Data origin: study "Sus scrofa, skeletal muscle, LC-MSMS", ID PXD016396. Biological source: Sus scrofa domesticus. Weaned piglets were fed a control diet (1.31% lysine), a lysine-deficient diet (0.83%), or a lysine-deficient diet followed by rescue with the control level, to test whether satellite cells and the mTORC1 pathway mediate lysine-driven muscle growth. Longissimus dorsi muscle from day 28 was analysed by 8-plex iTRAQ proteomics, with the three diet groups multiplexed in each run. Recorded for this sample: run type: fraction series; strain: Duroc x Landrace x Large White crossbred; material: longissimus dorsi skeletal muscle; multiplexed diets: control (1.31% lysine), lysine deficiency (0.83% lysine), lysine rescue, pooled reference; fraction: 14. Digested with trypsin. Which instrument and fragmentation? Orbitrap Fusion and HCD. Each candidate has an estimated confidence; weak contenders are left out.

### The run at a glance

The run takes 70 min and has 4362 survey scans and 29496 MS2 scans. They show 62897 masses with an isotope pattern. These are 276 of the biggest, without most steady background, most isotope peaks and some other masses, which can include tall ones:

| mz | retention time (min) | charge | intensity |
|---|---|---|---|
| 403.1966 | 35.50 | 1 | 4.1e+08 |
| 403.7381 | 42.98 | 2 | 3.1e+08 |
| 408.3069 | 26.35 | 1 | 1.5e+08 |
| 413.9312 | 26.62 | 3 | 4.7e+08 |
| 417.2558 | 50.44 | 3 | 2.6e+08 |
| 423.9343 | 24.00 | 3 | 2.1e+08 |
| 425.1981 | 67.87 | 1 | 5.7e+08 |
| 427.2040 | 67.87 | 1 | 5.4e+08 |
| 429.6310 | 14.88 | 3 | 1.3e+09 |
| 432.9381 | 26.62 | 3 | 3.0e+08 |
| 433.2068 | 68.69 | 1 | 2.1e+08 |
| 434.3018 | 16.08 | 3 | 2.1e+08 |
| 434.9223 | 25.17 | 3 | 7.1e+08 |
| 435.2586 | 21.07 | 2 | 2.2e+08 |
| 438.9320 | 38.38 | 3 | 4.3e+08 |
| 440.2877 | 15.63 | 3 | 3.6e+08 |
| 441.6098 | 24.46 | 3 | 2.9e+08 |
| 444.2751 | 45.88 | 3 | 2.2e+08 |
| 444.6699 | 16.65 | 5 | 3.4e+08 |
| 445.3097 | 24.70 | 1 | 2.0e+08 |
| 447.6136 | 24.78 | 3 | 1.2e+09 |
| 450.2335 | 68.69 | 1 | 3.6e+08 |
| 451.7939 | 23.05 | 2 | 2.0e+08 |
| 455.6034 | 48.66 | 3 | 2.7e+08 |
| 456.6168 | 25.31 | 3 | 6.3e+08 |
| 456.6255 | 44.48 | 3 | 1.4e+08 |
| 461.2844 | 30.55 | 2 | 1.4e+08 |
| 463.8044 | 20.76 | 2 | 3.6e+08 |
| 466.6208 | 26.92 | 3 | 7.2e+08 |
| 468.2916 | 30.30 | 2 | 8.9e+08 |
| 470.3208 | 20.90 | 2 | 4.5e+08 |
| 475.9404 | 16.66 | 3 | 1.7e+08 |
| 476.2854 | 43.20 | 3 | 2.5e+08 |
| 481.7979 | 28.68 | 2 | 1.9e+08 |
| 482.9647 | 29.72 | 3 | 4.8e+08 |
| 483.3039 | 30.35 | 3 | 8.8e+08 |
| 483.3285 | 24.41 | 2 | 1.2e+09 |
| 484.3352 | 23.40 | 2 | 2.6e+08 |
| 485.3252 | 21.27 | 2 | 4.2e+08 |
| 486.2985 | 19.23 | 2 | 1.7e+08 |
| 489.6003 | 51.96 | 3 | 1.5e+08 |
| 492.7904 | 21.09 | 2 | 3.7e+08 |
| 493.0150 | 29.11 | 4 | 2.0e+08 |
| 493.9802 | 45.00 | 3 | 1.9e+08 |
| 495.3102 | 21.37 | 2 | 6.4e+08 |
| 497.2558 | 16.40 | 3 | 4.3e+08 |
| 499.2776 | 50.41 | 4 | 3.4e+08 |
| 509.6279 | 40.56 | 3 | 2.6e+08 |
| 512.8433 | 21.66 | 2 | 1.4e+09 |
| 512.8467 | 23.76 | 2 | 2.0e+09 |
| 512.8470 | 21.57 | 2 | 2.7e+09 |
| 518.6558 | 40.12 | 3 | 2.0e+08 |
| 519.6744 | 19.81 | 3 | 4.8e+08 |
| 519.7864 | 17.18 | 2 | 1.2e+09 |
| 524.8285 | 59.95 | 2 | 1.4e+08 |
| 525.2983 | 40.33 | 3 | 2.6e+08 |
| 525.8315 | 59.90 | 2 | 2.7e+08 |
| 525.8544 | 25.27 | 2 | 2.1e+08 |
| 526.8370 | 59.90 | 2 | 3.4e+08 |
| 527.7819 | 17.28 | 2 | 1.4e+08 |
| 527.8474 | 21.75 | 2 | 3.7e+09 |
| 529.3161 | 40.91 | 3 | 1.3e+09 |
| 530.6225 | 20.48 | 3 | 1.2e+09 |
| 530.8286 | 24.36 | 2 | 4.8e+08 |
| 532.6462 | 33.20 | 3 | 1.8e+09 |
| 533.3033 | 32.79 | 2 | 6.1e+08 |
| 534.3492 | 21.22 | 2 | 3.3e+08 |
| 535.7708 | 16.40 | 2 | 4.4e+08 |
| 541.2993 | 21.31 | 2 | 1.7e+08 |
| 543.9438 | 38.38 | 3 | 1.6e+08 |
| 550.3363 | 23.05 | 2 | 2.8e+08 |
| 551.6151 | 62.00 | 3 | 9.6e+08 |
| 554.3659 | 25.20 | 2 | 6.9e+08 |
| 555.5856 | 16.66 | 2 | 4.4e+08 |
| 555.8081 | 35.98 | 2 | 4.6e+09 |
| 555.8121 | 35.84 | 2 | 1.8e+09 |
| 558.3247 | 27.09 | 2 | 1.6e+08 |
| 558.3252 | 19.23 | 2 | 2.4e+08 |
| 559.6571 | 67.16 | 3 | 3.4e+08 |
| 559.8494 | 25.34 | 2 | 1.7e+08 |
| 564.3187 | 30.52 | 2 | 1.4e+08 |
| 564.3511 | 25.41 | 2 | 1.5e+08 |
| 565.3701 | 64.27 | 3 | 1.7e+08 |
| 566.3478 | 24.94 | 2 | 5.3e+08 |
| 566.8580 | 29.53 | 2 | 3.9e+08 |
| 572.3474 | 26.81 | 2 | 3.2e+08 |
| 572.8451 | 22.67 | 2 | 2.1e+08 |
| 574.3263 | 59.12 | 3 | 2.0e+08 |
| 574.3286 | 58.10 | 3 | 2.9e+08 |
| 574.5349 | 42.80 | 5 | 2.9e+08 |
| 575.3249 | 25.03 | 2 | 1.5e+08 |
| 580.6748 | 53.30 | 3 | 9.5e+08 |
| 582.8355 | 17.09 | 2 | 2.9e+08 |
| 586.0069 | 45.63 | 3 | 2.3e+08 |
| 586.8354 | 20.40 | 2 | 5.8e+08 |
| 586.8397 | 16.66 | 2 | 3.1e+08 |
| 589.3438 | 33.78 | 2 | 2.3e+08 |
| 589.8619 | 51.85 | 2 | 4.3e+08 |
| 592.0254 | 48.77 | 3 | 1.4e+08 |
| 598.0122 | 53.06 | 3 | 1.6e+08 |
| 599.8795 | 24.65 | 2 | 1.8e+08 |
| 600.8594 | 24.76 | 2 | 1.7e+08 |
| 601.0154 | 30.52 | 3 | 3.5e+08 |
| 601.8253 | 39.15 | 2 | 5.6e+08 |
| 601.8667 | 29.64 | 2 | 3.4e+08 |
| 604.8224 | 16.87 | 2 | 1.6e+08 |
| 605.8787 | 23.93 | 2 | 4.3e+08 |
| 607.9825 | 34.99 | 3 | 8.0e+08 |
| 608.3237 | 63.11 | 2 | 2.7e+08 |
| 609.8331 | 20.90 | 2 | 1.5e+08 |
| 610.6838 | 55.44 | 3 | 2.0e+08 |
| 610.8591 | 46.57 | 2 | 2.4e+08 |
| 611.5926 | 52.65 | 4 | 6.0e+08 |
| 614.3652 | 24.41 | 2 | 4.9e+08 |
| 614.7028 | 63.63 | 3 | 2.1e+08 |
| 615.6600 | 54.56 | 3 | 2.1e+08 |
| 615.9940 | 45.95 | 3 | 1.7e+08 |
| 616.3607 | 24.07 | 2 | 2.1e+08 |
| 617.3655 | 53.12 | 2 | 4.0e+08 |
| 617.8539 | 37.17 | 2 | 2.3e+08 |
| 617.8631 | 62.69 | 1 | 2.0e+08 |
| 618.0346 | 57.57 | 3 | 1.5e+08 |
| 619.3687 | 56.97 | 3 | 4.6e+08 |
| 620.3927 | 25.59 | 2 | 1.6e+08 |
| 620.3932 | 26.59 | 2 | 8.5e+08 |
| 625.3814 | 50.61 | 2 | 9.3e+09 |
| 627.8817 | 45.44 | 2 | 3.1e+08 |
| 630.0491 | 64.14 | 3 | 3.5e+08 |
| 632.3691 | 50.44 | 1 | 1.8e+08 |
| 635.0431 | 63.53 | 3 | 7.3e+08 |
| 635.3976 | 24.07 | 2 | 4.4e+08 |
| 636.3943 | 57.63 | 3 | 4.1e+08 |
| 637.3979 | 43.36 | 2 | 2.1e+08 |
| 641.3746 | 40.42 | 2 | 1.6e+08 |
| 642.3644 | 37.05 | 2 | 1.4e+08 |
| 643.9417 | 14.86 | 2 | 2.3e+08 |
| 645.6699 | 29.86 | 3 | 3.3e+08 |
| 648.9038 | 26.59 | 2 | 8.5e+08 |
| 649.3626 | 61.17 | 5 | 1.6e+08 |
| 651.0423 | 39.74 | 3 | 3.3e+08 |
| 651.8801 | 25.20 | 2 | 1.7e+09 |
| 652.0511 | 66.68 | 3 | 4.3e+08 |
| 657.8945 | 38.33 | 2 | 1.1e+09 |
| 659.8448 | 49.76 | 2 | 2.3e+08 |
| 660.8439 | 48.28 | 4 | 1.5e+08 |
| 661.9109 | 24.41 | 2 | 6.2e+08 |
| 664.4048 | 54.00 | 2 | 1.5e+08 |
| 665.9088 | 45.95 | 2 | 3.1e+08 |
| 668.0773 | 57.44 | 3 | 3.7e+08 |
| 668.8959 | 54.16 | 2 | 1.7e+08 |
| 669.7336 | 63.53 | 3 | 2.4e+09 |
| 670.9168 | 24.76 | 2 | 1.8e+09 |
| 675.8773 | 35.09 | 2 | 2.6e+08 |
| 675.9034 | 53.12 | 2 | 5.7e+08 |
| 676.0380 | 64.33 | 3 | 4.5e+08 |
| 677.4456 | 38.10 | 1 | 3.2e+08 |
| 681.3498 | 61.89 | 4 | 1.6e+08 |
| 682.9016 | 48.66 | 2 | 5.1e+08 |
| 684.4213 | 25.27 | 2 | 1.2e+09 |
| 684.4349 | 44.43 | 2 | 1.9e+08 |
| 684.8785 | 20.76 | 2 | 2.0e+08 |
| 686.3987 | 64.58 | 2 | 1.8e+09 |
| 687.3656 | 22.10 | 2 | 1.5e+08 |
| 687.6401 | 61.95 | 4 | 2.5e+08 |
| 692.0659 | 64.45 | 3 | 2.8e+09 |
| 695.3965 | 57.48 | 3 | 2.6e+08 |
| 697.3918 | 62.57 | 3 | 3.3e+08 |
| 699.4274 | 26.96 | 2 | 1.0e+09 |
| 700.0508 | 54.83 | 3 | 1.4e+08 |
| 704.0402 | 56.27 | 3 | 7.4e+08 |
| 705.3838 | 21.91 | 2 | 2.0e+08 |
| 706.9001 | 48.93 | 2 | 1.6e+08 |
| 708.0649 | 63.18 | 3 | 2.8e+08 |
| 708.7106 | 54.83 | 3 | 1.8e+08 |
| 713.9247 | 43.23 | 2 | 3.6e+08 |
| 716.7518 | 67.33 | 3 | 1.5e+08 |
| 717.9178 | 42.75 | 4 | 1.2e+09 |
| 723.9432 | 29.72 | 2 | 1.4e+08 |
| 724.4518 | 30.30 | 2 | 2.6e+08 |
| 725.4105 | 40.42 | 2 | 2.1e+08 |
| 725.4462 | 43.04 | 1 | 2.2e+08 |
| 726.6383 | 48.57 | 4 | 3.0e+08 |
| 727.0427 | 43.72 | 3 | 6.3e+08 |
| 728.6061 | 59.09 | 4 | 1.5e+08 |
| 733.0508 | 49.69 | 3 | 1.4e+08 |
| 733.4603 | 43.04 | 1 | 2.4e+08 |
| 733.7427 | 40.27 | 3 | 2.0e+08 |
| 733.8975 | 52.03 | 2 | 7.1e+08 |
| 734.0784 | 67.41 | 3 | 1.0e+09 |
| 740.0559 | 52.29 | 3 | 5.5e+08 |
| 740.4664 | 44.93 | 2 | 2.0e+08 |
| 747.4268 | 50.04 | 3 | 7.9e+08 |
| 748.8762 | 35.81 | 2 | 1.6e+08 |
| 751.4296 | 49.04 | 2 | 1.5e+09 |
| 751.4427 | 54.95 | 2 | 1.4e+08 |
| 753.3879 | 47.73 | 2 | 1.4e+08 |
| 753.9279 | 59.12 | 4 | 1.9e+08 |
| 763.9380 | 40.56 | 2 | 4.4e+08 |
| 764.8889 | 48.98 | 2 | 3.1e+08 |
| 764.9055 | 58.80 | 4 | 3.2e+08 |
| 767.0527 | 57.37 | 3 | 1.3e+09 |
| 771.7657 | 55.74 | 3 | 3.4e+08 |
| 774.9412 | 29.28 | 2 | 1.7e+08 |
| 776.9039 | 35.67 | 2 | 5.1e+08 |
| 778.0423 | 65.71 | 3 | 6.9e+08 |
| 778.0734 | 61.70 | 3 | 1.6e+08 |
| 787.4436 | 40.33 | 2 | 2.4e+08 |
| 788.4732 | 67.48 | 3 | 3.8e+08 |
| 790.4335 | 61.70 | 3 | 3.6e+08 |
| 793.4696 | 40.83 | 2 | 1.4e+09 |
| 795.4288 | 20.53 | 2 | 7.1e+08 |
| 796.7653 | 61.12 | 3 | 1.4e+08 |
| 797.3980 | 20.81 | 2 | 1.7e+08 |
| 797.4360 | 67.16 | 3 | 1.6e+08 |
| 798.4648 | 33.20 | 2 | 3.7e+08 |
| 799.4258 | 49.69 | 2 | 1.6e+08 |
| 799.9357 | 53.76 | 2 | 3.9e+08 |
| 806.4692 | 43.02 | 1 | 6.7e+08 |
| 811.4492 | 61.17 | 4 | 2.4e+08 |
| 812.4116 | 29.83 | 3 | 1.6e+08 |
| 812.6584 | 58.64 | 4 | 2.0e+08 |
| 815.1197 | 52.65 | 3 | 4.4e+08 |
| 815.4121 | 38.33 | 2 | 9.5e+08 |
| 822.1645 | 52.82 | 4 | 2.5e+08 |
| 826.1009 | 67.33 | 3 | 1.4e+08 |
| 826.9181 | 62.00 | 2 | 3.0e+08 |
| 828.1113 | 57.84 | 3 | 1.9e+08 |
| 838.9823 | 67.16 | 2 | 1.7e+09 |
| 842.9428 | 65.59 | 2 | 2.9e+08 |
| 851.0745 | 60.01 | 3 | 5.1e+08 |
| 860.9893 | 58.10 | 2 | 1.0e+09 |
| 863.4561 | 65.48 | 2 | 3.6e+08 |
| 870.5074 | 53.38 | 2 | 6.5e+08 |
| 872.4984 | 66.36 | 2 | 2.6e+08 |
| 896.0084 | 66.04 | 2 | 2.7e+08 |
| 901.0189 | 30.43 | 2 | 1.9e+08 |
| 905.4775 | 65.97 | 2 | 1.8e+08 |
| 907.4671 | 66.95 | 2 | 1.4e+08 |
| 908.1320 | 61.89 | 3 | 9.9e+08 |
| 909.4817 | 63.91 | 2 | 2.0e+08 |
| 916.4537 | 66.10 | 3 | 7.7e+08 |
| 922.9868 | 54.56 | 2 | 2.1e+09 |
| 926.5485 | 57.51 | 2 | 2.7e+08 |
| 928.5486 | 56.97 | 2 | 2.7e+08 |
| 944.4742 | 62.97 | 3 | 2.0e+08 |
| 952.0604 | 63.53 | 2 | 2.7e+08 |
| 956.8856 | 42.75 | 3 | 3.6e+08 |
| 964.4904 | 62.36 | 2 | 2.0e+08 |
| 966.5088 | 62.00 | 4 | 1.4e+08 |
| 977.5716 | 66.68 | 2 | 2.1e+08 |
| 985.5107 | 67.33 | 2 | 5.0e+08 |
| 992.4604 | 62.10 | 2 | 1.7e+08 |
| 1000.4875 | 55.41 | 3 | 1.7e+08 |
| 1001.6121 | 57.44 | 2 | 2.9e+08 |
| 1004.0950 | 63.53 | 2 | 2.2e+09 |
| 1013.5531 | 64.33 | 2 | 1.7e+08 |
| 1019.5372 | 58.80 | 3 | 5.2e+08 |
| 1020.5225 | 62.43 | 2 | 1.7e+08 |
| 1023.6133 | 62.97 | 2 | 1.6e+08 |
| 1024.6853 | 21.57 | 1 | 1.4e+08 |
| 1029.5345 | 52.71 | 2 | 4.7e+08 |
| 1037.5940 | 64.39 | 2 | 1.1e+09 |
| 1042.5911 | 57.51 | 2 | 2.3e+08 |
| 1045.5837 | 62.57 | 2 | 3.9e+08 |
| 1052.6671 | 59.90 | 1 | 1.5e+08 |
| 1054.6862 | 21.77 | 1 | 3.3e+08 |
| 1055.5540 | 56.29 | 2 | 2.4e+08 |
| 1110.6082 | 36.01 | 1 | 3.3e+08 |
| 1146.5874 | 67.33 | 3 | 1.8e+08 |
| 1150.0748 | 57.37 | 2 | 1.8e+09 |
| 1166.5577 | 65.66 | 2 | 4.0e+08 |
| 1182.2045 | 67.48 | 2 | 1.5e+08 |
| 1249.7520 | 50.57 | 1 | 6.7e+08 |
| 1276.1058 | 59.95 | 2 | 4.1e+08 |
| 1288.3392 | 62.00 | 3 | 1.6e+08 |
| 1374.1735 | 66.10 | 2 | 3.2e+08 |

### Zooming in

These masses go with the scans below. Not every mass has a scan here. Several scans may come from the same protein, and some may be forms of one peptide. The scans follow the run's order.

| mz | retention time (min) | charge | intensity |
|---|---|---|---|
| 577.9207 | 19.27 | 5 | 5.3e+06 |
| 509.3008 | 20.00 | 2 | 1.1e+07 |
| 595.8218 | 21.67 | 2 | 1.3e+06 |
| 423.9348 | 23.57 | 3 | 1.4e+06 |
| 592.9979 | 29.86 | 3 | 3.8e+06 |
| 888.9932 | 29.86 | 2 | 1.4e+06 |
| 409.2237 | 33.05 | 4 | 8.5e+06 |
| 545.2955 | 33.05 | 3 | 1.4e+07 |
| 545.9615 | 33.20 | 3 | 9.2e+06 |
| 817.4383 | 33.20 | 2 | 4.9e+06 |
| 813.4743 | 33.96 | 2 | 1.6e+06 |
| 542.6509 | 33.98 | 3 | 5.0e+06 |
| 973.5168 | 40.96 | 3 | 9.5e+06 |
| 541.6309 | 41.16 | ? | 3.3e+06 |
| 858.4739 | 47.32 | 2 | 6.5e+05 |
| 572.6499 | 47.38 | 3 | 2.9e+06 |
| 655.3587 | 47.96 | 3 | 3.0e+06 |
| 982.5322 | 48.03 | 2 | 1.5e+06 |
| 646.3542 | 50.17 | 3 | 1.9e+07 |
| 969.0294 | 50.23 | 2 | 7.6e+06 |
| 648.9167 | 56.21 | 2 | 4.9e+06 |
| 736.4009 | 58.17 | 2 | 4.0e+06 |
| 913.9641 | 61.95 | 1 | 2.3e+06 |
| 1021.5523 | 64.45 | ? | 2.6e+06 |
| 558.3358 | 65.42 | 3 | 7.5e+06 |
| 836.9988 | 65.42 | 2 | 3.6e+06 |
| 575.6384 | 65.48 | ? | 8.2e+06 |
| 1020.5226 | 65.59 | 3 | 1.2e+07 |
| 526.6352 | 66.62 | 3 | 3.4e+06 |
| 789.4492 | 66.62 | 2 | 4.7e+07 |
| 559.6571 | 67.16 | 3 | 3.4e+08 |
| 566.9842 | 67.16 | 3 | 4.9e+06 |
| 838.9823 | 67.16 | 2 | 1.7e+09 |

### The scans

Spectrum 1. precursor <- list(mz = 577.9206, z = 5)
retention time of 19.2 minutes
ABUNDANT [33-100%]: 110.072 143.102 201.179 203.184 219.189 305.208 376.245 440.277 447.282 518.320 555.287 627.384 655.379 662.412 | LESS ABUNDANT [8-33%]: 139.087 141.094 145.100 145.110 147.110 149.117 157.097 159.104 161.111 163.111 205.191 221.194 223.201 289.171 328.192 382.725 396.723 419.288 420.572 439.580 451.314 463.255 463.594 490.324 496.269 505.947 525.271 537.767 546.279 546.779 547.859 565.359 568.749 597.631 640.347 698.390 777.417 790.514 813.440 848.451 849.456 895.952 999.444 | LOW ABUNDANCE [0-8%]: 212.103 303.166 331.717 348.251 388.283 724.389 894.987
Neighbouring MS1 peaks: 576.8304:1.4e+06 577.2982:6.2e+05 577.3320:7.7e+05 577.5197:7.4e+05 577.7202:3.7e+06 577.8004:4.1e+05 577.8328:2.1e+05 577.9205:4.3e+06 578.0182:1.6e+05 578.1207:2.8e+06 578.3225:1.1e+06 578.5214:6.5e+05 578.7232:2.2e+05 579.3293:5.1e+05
Peptide call: [iTRAQ8plex]-TM[Oxidation]PQAAQGK[iTRAQ8plex]GTEAGVGNPGGK[iTRAQ8plex] at M+1
Confidence in the match: 25%
Other possibilities: [iTRAQ8plex]-TMP[Oxidation]QAAQGK[iTRAQ8plex]GTEAGVGNPGGK[iTRAQ8plex] at M+1 (confidence 5%)
The doubt is over which residue is modified.
From: Calpain-3 (CAPN3, P43368), if the peptide is right
Peak identities under the best match: 662.412 y4, 451.314 y1, 565.359 y3, 490.324 y2-H2O, 849.456 b5, 331.717 y4++

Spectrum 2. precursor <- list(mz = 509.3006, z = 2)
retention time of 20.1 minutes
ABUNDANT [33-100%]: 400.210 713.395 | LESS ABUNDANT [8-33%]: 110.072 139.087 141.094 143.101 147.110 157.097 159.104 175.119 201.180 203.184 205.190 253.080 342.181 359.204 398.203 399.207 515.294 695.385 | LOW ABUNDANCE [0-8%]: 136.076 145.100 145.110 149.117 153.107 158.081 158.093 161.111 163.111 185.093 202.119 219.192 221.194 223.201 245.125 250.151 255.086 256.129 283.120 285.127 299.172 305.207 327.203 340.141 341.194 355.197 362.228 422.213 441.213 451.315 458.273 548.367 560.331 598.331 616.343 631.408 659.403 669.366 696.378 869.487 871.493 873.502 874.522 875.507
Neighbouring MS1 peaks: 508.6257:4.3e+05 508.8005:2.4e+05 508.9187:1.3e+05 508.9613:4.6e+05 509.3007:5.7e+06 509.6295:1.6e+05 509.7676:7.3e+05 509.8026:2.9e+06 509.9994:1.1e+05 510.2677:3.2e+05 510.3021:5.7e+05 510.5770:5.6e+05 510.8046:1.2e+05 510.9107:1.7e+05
Peptide call: [iTRAQ8plex]-PGTVPSR
Confidence in the match: 45%
Other possibilities: [iTRAQ8plex]-PTGVPSR (confidence 15%)
Another sequence also explains some of the peaks.
Peak identities under the best match: 359.204 y3, 342.181 y3-NH3, 175.119 y1, 616.343 y6, 458.273 y4, 560.331 b3, 245.125 y2-NH3, 158.093 y1-NH3, 659.403 b4, 598.331 y6-H2O, 631.408 a4, 341.194 y3-H2O

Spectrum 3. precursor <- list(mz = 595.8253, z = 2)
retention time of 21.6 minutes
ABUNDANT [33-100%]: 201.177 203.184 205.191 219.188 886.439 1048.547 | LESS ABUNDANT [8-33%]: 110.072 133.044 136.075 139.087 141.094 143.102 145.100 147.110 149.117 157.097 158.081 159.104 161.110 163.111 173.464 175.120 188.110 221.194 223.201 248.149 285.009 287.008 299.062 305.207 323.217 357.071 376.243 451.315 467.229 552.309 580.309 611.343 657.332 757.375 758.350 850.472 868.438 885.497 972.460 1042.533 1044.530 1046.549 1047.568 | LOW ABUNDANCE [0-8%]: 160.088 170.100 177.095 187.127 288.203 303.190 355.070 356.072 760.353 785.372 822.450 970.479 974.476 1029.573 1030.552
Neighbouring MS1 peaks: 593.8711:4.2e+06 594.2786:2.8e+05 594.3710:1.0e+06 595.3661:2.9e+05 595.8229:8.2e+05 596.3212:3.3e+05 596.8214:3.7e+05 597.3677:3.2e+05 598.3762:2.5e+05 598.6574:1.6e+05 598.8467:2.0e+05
Peptide call: not identified

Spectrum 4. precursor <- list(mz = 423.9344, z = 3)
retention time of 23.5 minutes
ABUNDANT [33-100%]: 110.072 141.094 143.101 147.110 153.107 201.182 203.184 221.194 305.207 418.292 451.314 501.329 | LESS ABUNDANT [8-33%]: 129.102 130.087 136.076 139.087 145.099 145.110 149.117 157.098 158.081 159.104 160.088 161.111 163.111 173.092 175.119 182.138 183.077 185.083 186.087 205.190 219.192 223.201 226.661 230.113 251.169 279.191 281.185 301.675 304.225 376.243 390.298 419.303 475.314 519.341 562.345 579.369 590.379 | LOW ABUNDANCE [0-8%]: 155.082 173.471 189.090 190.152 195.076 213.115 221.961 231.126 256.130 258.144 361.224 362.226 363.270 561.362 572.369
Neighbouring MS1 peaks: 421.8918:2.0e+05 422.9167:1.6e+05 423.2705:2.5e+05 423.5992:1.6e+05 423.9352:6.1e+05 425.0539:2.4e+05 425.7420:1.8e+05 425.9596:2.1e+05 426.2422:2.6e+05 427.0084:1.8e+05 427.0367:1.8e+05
Peptide call: no confident match

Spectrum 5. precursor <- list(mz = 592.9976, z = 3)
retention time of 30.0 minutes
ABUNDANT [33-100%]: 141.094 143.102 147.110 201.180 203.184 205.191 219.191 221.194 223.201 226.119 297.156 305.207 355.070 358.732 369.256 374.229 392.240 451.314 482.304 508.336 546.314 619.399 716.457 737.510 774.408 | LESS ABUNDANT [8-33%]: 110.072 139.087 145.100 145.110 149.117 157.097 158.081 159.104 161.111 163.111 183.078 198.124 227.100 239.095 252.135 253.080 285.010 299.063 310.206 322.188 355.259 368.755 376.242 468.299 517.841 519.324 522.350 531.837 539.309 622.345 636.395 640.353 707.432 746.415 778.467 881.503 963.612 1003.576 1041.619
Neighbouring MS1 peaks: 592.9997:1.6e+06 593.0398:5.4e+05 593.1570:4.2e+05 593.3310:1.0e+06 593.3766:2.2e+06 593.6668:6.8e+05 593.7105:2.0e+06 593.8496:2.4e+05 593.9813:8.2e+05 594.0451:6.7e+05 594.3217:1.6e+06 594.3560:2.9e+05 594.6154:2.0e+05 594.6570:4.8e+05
Peptide call: [iTRAQ8plex]-SPGPMPQAAQGK[iTRAQ8plex]
Confidence in the match: 99%
From: a variant or close relative of Calpain-3 (CAPN3, P43368)
Peak identities: 392.240 b1, 451.314 y1, 774.408 b5, 546.314 b3, 508.336 y2, 297.156 int. PQA, 746.415 a5, 707.432 y4, 778.467 y5, 636.395 y3, 252.135 int. PGP, 1003.576 y7

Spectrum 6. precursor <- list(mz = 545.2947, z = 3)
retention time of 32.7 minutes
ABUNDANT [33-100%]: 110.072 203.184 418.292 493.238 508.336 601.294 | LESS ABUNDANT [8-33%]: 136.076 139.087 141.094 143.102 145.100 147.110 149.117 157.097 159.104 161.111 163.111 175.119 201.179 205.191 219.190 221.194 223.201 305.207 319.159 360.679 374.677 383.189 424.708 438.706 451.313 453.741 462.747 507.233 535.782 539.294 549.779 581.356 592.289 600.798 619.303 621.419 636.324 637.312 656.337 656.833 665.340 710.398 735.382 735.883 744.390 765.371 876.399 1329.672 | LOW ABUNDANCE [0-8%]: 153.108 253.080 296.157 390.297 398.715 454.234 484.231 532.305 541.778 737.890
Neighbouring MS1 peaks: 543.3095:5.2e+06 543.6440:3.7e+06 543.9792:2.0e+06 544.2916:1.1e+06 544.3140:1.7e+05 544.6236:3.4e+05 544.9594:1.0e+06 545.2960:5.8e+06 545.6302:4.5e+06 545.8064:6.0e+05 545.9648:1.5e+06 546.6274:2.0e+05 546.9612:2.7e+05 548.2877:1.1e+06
Peptide call: [iTRAQ8plex]-LYPC[Carbamidomethyl]QC[Carbamidomethyl]GK[iTRAQ8plex]
Confidence in the match: 90%
From: Zinc finger and BTB domain-containing protein 43 (ZBTB43, A0A287A6M7)
Peak identities: 418.292 b1, 508.336 y2, 451.313 y1, 136.076 immonium Y, 581.356 b2, 390.297 a1, 398.715 y4++

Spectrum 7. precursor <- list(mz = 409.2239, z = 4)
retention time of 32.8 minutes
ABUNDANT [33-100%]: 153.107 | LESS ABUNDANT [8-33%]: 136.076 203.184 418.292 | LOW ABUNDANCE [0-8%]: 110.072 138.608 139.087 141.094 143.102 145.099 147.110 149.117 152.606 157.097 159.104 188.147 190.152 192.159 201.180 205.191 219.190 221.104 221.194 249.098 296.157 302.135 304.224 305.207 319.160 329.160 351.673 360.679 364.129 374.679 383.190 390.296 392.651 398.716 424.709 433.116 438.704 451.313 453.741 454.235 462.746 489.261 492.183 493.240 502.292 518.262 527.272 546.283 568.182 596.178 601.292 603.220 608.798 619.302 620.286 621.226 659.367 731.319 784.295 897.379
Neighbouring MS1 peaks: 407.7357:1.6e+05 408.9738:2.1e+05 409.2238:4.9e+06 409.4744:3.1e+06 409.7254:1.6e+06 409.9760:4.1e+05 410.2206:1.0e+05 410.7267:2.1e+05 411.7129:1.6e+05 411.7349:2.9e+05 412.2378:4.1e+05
Same neutral mass as scan 6, in a different charge state and at about the same time. Shared peaks include that scan's b1, y1 and y4++.
Peptide call: [iTRAQ8plex]-LYPC[Carbamidomethyl]QC[Carbamidomethyl]GK[iTRAQ8plex]
Confidence in the match: 75%
From: Zinc finger and BTB domain-containing protein 43 (ZBTB43, A0A287A6M7), if the peptide is right
Peak identities: 136.076 immonium Y, 418.292 b1, 608.798 y7++, 398.716 y4++, 451.313 y1, 390.296 a1

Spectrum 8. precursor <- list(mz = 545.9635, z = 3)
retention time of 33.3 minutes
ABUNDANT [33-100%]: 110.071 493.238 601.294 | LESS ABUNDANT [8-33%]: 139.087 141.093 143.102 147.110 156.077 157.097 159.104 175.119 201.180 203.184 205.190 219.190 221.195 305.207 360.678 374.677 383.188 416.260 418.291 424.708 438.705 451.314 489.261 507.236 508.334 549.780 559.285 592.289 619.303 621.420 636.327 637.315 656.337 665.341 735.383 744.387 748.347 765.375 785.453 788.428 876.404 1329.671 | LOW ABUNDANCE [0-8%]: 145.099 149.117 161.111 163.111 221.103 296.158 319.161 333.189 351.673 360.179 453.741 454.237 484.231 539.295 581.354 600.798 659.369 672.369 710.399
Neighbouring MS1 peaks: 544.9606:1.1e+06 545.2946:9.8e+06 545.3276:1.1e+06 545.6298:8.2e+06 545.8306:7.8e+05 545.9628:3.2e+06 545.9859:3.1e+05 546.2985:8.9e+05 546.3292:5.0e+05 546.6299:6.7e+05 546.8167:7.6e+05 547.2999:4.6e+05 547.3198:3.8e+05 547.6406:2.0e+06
Peptide call: [iTRAQ8plex]-LYPC[Carbamidomethyl]QC[Carbamidomethyl]GK[iTRAQ8plex] at M+2
Confidence in the match: 30%
From: Zinc finger and BTB domain-containing protein 43 (ZBTB43, A0A287A6M7), if the peptide is right
Peak identities: 418.291 b1, 508.334 y2, 451.314 y1, 539.295 prec-H2O+++, 581.354 b2

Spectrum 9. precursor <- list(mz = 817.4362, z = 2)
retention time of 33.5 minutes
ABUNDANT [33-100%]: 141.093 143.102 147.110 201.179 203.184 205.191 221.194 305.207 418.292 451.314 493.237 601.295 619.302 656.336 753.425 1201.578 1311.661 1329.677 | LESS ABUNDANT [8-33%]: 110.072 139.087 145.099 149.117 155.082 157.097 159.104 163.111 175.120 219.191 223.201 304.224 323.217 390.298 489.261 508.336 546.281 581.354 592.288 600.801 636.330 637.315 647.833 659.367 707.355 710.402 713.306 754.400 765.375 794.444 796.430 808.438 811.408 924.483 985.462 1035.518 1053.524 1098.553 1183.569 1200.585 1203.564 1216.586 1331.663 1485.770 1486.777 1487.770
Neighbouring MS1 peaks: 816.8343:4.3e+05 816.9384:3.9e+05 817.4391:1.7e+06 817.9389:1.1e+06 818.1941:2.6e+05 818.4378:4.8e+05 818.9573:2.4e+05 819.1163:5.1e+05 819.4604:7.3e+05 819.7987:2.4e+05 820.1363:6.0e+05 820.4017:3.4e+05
The same neutral mass as scan 6, in a different charge state. The peaks in common include that scan's b1, b2, y1 and y2.
Peptide call: [iTRAQ8plex]-LYPC[Carbamidomethyl]QC[Carbamidomethyl]GK[iTRAQ8plex]
Confidence in the match: 90%
From: Zinc finger and BTB domain-containing protein 43 (ZBTB43, A0A287A6M7)
Peak identities: 418.292 b1, 451.314 y1, 808.438 prec-H2O++, 1216.586 y7, 508.336 y2, 1183.569 b7, 796.430 y4, 1053.524 y6, 581.354 b2, 390.298 a1

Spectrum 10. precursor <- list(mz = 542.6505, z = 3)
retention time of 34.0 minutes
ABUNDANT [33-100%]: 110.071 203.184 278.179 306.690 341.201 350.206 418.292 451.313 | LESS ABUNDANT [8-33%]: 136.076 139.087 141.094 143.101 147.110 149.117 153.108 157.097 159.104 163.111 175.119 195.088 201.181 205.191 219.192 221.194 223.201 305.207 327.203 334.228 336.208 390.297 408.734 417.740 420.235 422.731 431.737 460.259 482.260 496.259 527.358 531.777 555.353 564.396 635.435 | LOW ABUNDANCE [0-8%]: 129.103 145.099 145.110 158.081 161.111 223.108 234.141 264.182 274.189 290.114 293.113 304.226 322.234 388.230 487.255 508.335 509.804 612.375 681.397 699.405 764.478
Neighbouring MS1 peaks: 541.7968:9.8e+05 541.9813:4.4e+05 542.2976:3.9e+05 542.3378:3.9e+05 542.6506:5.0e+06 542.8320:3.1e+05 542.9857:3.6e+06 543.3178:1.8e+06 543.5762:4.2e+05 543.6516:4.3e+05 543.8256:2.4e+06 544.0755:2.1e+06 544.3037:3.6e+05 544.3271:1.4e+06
Peptide call: [iTRAQ8plex]-LHGSYEALK[iTRAQ8plex]
Confidence in the match: 99%
From: Calpain-3 (CAPN3, P43368)
Peak identities: 418.292 b1, 451.313 y1, 350.206 b4++, 110.071 immonium H, 278.179 b2++, 306.690 b3++, 341.201 b4-H2O++, 136.076 immonium Y, 496.259 b6++, 564.396 y2, 635.435 y3, 555.353 b2, 390.297 a1, 431.737 b5++, 422.731 b5-H2O++, 195.088 int. HG, 531.777 b7++, 527.358 a2, 293.113 int. YE, 764.478 y4, 274.189 y2-NH3++, 699.405 b4, 681.397 b4-H2O, 612.375 b3, 487.255 b6-H2O++

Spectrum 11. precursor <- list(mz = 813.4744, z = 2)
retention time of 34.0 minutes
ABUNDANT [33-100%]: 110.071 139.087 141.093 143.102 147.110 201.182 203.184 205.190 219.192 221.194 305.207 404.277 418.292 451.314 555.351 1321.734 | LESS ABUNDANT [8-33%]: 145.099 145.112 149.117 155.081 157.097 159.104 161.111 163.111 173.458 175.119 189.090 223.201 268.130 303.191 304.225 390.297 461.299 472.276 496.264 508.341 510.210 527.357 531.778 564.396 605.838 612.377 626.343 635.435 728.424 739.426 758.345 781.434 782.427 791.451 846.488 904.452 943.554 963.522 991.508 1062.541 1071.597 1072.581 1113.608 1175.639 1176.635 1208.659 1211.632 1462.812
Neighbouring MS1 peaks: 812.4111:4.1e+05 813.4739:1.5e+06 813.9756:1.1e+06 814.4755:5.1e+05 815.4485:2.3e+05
Same neutral mass as scan 10, in a different charge state and at about the same time. The peaks in common include that scan's b1, b2, b3, b6++, b7++, y1, y2 and y3.
Peptide call: [iTRAQ8plex]-LHGSYEALK[iTRAQ8plex]
Confidence in the match: 99%
From: Calpain-3 (CAPN3, P43368)
Peak identities: 418.292 b1, 451.314 y1, 110.071 immonium H, 555.351 b2, 1208.659 y8, 991.508 b6, 1062.541 b7, 1071.597 y7, 527.357 a2, 390.297 a1, 635.435 y3, 564.396 y2, 1176.635 b8 isotope, 1175.639 b8, 496.264 b6++, 612.377 b3, 531.778 b7++

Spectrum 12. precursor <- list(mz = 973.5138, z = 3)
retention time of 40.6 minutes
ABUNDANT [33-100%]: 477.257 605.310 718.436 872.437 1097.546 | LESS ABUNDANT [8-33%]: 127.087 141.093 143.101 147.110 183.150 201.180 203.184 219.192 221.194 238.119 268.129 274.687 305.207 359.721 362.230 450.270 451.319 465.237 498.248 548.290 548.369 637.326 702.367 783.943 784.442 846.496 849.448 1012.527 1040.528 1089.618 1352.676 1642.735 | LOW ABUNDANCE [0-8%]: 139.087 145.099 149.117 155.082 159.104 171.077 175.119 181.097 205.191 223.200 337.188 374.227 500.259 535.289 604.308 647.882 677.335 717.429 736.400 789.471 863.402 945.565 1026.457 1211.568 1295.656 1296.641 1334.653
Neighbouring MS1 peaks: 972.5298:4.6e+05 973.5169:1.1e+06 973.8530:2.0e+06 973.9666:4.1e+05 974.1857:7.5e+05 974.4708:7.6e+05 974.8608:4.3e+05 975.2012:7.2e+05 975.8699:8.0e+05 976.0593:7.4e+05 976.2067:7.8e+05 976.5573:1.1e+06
Peptide call: unassigned

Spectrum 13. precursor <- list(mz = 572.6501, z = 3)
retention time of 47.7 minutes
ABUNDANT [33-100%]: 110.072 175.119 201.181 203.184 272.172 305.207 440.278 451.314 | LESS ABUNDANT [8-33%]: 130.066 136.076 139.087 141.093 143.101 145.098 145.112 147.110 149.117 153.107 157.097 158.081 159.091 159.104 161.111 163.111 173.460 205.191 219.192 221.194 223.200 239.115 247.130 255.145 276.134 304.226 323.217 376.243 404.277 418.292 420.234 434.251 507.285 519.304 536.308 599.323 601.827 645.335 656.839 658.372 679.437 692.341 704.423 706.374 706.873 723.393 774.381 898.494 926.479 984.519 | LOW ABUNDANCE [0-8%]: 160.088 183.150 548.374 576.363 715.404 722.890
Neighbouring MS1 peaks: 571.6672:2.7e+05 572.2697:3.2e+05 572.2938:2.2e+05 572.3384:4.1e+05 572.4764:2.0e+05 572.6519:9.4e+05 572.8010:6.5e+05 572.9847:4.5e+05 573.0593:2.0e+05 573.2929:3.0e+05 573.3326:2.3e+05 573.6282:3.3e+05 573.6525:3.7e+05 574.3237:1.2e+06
Peptide call: [iTRAQ8plex]-VN[Deamidated]GRPLEMIEPR
Confidence in the match: 99%
From: Small ribosomal subunit protein uS9 (RPS16, Q29201)
Peak identities: 272.172 y2, 175.119 y1, 599.323 y10++, 984.519 y8, 404.277 b1, 255.145 y2-NH3, 519.304 b2, 601.827 b8++, 536.308 b7++, 723.393 b10++ isotope, 656.839 y11++, 774.381 y6, 645.335 y5, 658.372 b9++, 722.890 b10++, 715.404 b4-NH3

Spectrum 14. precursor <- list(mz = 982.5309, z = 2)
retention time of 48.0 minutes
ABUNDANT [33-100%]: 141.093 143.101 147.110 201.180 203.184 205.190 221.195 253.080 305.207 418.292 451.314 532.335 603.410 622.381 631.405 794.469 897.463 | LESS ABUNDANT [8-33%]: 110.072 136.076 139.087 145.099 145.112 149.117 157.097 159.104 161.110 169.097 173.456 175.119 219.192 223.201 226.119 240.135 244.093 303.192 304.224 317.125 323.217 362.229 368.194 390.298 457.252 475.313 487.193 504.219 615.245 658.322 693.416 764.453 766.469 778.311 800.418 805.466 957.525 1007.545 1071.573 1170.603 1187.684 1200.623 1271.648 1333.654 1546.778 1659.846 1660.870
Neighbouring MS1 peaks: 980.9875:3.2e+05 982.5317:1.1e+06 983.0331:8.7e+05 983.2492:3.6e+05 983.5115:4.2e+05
Peptide call: [iTRAQ8plex]-INVYYNEAAGNK[iTRAQ8plex]
Confidence in the match: 99%
From: Tubulin beta chain (P02554)
Peak identities: 418.292 b1, 532.335 b2, 631.405 b3, 451.314 y1, 794.469 b4, 603.410 a3, 622.381 y3, 693.416 y4, 957.525 b5, 390.298 a1, 764.453 y5, 1007.545 y7, 1170.603 y8, 136.076 immonium Y, 1333.654 y9, 1200.623 b7, 1071.573 b6, 766.469 a4, 1546.778 y11, 1271.648 b8, 658.322 y9-H2O++

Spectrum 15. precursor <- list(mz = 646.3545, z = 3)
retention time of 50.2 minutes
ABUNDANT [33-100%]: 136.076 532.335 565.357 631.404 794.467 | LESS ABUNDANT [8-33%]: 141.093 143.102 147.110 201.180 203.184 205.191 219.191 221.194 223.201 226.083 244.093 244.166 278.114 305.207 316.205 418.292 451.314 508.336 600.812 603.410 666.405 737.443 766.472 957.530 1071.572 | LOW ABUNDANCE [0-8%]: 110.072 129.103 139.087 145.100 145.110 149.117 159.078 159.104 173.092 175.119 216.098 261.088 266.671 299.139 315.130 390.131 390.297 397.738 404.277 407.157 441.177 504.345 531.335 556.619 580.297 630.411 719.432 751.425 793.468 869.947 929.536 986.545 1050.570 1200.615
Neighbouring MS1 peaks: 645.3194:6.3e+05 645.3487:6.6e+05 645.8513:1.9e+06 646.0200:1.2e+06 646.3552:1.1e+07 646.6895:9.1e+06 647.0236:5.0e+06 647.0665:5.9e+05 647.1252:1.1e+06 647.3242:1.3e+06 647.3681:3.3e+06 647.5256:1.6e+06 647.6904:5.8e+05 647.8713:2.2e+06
Peptide call: [iTRAQ8plex]-INVYYNEATGGK[iTRAQ8plex]
Confidence in the match: 99%
From: a variant or close relative of Tubulin beta chain (P02554)
Peak identities: 136.076 immonium Y, 631.404 b3, 532.335 b2, 794.467 b4, 565.357 y3, 666.405 y4, 418.292 b1, 508.336 y2, 451.314 y1, 603.410 a3, 957.530 b5, 244.093 int. NE, 278.114 int. YN, 737.443 y5, 226.083 int. NE-H2O, 1071.572 b6, 766.472 a4, 407.157 int. YNE, 216.098 int. TGG, 390.297 a1, 173.092 int. AT, 504.345 a2, 441.177 int. YYN, 315.130 int. NEA, 929.536 a5, 719.432 y5-H2O, 1200.615 b7

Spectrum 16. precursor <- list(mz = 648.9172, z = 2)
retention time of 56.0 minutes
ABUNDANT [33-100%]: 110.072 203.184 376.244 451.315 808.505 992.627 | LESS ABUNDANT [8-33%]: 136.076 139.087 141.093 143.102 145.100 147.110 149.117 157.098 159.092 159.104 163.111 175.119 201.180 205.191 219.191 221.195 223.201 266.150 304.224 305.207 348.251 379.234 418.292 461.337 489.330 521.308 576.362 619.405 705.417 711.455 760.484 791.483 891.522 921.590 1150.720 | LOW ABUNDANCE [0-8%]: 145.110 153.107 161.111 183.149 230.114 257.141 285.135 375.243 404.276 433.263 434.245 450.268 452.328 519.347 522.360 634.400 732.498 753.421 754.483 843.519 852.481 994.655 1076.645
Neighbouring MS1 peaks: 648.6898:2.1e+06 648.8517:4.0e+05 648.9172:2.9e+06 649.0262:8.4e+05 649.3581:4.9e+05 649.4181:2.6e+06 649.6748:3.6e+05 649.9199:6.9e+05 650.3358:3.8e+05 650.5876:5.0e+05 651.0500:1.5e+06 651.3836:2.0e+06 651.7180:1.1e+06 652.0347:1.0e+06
Peptide call: [iTRAQ8plex]-ALPPALAALR
Confidence in the match: 99%
From: Geranylgeranyl transferase type-2 subunit alpha (RABGGTA, A5A779)
Peak identities: 376.244 b1, 808.505 y8, 175.119 y1, 489.330 b2, 921.590 y9, 791.483 y8-NH3, 711.455 y7, 461.337 a2, 348.251 a1, 521.308 int. PPALAA, 379.234 int. LPPA, 266.150 int. PPA, 754.483 b5

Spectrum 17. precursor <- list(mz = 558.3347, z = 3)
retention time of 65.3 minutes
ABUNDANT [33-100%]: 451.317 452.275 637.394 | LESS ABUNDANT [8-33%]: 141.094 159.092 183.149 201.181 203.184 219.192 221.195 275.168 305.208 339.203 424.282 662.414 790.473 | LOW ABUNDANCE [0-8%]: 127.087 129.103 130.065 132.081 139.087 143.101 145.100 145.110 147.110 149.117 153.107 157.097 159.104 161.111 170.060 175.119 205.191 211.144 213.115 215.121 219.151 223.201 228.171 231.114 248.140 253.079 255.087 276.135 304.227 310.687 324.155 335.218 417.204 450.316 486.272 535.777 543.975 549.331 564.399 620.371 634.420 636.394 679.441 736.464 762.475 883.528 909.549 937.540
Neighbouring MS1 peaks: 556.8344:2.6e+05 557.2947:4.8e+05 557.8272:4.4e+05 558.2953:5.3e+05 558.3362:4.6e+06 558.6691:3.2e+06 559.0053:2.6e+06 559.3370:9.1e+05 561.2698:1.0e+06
Peptide call: [iTRAQ8plex]-FPIQFVWK[iTRAQ8plex]
Confidence in the match: 99%
From: Calpain-3 (CAPN3, P43368)
Peak identities: 452.275 b1, 451.317 y1, 637.394 y2, 662.414 b3, 159.092 immonium W, 790.473 b4, 424.282 a1, 339.203 int. PIQ, 183.149 int. PI-CO, 310.687 y2-NH3++, 937.540 b5, 736.464 y3, 211.144 int. PI, 549.331 b2, 634.420 a3, 883.528 y4, 248.140 int. QF-CO, 762.475 a4, 909.549 a5, 276.135 int. QF, 486.272 int. PIQF, 620.371 y2-NH3

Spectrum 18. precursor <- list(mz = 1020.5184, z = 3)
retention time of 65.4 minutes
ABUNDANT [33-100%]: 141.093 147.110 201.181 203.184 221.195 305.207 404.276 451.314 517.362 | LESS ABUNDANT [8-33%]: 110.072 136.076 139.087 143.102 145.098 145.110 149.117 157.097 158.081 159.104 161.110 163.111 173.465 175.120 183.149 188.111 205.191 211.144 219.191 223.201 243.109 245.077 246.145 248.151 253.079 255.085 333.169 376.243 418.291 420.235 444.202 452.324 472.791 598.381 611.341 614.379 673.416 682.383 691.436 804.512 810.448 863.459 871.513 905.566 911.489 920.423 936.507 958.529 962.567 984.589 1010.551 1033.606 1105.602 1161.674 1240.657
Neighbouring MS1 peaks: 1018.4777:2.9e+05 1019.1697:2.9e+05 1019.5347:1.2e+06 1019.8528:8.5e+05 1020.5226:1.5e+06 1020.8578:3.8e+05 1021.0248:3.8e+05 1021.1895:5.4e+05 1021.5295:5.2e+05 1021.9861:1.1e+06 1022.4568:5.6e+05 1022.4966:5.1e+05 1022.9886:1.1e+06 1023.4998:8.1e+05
Peptide call: [iTRAQ8plex]-ATLTITGAQAEDEADYFC[Carbamidomethyl]ALYK[iTRAQ8plex]
Confidence in the match: 99%
From: Ig-like domain-containing protein (A0A8D0NS20)
Peak identities: 451.314 y1, 614.379 y2, 136.076 immonium Y, 376.243 b1, 804.512 b5, 691.436 b4, 958.529 y5, 1161.674 b9, 905.566 b6, 1033.606 b8, 1105.602 y6, 962.567 b7, 673.416 b4-H2O

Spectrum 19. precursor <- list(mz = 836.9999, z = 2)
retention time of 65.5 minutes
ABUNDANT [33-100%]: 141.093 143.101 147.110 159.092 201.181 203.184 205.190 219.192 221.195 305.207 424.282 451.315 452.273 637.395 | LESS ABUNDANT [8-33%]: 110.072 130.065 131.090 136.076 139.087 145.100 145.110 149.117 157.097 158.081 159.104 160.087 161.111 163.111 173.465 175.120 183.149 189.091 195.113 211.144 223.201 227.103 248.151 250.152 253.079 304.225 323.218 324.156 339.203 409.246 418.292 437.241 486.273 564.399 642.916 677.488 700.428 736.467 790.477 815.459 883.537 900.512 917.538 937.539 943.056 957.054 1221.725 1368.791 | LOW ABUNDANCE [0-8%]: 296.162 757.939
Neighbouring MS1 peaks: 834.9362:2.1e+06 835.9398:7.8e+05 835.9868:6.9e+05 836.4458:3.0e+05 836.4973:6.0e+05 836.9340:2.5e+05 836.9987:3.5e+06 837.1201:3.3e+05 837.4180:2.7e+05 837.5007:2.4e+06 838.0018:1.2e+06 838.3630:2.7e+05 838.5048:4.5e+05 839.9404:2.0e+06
The same neutral mass as scan 17, in a different charge state and at about the same time. The peaks in common include scan 17's b1, b4, b5, y1, y2, y3 and y4.
Peptide call: [iTRAQ8plex]-FPIQFVWK[iTRAQ8plex]
Confidence in the match: 99%
From: Calpain-3 (CAPN3, P43368)
Peak identities: 451.315 y1, 452.273 b1, 159.092 immonium W, 637.395 y2, 424.282 a1, 339.203 int. PIQ, 486.273 int. PIQF, 1221.725 y7, 736.467 y3, 790.477 b4, 883.537 y4, 937.539 b5

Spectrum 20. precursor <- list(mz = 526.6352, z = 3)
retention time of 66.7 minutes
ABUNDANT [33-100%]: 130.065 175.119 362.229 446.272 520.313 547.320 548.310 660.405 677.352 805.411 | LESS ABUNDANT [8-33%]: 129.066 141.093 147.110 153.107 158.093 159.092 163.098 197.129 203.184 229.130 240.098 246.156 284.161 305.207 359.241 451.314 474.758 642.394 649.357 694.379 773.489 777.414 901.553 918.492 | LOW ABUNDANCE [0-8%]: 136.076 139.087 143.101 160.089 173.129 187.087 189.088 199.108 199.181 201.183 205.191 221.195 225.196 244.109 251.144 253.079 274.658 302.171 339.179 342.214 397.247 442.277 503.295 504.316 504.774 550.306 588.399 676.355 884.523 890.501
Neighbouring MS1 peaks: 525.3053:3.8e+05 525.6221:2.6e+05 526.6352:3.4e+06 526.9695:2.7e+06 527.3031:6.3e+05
Peptide call: [iTRAQ8plex]-GWEQLLTSIAR
Confidence in the match: 99%
From: Alpha-actinin-3 isoform 1 (A0A480ST41)
Peak identities: 547.320 y5, 548.310 b2, 660.405 y6, 805.411 b4, 677.352 b3, 175.119 y1, 446.272 y4, 159.092 immonium W, 773.489 y7, 229.130 y2-NH3, 284.161 int. LTS-H2O, 918.492 b5, 246.156 y2, 359.241 y3, 649.357 a3, 642.394 y6-H2O, 158.093 y1-NH3, 901.553 y8, 884.523 y8-NH3, 342.214 y3-NH3, 890.501 a5, 442.277 y8-H2O++, 189.088 int. TS, 302.171 int. LTS

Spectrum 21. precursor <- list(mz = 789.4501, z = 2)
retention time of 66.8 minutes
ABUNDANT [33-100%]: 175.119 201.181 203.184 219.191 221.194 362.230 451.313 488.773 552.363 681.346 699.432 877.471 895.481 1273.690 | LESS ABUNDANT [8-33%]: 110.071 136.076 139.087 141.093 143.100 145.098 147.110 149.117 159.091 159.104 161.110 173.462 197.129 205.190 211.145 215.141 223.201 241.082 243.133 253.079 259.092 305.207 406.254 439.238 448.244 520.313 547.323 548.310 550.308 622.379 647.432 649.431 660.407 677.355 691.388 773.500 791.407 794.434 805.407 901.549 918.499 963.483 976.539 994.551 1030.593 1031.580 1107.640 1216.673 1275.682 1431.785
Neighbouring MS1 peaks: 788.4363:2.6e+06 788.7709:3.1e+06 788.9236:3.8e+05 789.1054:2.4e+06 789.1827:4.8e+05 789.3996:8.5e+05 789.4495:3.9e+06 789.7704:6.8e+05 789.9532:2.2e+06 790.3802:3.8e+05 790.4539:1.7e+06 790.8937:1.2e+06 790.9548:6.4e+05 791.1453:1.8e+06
The same neutral mass as scan 20, in a different charge state and at about the same time. The peaks in common include scan 20's b3, b4, b5, y1, y5, y6, y7 and y8.
Peptide call: [iTRAQ8plex]-GWEQLLTSIAR
Confidence in the match: 99%
From: Alpha-actinin-3 isoform 1 (A0A480ST41)
Peak identities: 362.230 b1, 175.119 y1, 805.407 b4, 901.549 y8, 1030.593 y9, 918.499 b5, 1031.580 b6, 547.323 y5, 677.355 b3, 1216.673 y10, 548.310 b2, 520.313 a2, 660.407 y6, 159.091 immonium W, 773.500 y7

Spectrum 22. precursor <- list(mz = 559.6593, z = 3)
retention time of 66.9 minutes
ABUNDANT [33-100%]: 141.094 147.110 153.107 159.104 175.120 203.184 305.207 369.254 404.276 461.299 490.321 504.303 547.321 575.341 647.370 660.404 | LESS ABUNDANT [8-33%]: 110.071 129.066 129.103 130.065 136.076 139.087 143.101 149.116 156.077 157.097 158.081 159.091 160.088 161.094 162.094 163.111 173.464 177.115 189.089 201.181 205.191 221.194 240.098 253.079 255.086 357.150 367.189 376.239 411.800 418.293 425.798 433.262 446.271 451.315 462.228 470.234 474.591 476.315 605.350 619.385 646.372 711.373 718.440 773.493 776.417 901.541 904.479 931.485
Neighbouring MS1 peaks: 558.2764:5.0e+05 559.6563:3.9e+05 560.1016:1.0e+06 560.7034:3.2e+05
Relative to scan 21, this peptide measures about 99.07 Da heavier. Recurring here: scan 21's y1, y5, y6, y7 and y8. Moved by the same mass: scan 21's b1 to 461.299 (b2 here), b2 to 647.370 (b3 here), b3 to 776.417 (b4 here), b4 to 904.479 (b5 here).
Peptide call: [iTRAQ8plex]-VGWEQLLTSIAR
Confidence in the match: 99%
From: Alpha-actinin-3 isoform 1 (A0A480ST41)
Peak identities: 547.321 y5, 660.404 y6, 647.370 b3, 461.299 b2, 404.276 b1, 175.120 y1, 159.091 immonium W, 776.417 b4, 904.479 b5, 446.271 y4, 773.493 y7, 619.385 a3, 901.541 y8

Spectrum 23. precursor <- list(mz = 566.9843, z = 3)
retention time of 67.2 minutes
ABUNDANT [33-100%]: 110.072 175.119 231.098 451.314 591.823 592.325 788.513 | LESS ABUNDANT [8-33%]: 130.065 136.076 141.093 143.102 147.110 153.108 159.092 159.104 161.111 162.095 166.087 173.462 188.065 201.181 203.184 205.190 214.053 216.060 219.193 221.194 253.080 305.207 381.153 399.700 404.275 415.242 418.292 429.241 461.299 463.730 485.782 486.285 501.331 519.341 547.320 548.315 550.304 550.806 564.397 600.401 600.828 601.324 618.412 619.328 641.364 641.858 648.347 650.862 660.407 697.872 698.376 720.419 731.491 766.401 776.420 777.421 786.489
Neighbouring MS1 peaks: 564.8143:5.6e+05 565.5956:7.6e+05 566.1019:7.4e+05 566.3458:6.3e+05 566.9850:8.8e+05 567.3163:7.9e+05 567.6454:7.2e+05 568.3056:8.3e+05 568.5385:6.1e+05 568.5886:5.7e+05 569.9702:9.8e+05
Peptide call: [iTRAQ8plex]-VGWEQLLTSIAR plus a sodium ion in place of a proton (+21.982 Da), site not determined
Confidence in the match: 35%
From: Alpha-actinin-3 isoform 1 (A0A480ST41), if the peptide is right
Peak identities: 175.119 y1, 429.241 y4-NH3, 547.320 y5, 404.275 b1, 159.092 immonium W, 461.299 b2, 660.407 y6, 648.347 y11++

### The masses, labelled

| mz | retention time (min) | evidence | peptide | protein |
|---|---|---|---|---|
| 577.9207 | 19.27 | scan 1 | [iTRAQ8plex]-TM[Oxidation]PQAAQGK[iTRAQ8plex]GTEAGVGNPGGK[iTRAQ8plex] at M+1 (only a guess) | CAPN3, if the peptide is right |
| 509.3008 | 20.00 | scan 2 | [iTRAQ8plex]-PGTVPSR (only a guess) | - |
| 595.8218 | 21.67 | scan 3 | no label | - |
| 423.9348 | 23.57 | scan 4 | no label | - |
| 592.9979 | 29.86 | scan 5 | [iTRAQ8plex]-SPGPMPQAAQGK[iTRAQ8plex] | a variant or close relative of CAPN3 |
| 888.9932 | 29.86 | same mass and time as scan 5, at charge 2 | [iTRAQ8plex]-SPGPMPQAAQGK[iTRAQ8plex] | a variant or close relative of CAPN3 |
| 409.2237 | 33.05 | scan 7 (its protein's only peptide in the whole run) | [iTRAQ8plex]-LYPC[Carbamidomethyl]QC[Carbamidomethyl]GK[iTRAQ8plex] (uncertain) | ZBTB43, if the peptide is right (rests on one peptide) |
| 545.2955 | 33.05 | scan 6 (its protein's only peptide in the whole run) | [iTRAQ8plex]-LYPC[Carbamidomethyl]QC[Carbamidomethyl]GK[iTRAQ8plex] | ZBTB43 (rests on one peptide) |
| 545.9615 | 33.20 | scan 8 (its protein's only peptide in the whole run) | [iTRAQ8plex]-LYPC[Carbamidomethyl]QC[Carbamidomethyl]GK[iTRAQ8plex] at M+2 (only a guess) | ZBTB43, if the peptide is right (rests on one peptide) |
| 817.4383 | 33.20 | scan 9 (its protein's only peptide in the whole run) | [iTRAQ8plex]-LYPC[Carbamidomethyl]QC[Carbamidomethyl]GK[iTRAQ8plex] | ZBTB43 (rests on one peptide) |
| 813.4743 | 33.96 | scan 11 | [iTRAQ8plex]-LHGSYEALK[iTRAQ8plex] | CAPN3 |
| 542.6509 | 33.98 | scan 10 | [iTRAQ8plex]-LHGSYEALK[iTRAQ8plex] | CAPN3 |
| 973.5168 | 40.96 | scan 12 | no label | - |
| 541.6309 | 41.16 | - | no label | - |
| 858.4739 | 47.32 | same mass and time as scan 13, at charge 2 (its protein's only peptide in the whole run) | [iTRAQ8plex]-VN[Deamidated]GRPLEMIEPR | RPS16 (rests on one peptide) |
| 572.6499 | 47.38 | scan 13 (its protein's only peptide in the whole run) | [iTRAQ8plex]-VN[Deamidated]GRPLEMIEPR | RPS16 (rests on one peptide) |
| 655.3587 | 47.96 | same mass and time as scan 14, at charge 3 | [iTRAQ8plex]-INVYYNEAAGNK[iTRAQ8plex] | Tubulin beta chain (P02554) |
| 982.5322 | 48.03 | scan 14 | [iTRAQ8plex]-INVYYNEAAGNK[iTRAQ8plex] | Tubulin beta chain (P02554) |
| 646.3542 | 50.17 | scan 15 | [iTRAQ8plex]-INVYYNEATGGK[iTRAQ8plex] | a variant or close relative of Tubulin beta chain (P02554) |
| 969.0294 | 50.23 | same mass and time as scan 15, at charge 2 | [iTRAQ8plex]-INVYYNEATGGK[iTRAQ8plex] | a variant or close relative of Tubulin beta chain (P02554) |
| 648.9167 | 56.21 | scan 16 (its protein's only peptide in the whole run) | [iTRAQ8plex]-ALPPALAALR | RABGGTA (rests on one peptide) |
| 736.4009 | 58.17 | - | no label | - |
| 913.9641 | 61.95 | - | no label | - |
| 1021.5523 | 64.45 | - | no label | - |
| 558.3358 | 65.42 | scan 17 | [iTRAQ8plex]-FPIQFVWK[iTRAQ8plex] | CAPN3 |
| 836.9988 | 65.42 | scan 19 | [iTRAQ8plex]-FPIQFVWK[iTRAQ8plex] | CAPN3 |
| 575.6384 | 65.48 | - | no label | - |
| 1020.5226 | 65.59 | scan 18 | [iTRAQ8plex]-ATLTITGAQAEDEADYFC[Carbamidomethyl]ALYK[iTRAQ8plex] | Ig-like domain-containing protein (A0A8D0NS20) |
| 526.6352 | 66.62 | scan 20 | [iTRAQ8plex]-GWEQLLTSIAR | Alpha-actinin-3 isoform 1 (A0A480ST41) |
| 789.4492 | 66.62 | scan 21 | [iTRAQ8plex]-GWEQLLTSIAR | Alpha-actinin-3 isoform 1 (A0A480ST41) |
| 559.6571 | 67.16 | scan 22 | [iTRAQ8plex]-VGWEQLLTSIAR | Alpha-actinin-3 isoform 1 (A0A480ST41) |
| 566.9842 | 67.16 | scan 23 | [iTRAQ8plex]-VGWEQLLTSIAR with a sodium ion in place of a proton (+21.982 Da) (unlocalised) (only a guess) | Alpha-actinin-3 isoform 1 (A0A480ST41), if the peptide is right |
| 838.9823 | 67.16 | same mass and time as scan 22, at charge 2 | [iTRAQ8plex]-VGWEQLLTSIAR | Alpha-actinin-3 isoform 1 (A0A480ST41) |

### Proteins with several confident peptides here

- Scans 5, 10, 11, 17 and 19: 3 peptides of Calpain-3 (CAPN3, P43368) or of its close relatives. Scan 1 may belong here too.
- Scans 14 and 15: 2 peptides of Tubulin beta chain (P02554) or of its close relatives.
- Scans 20, 21 and 22: 2 peptides of Alpha-actinin-3 isoform 1 (A0A480ST41). These scans cover residues 730-741 of its 904 residues. Scan 23 may belong here too.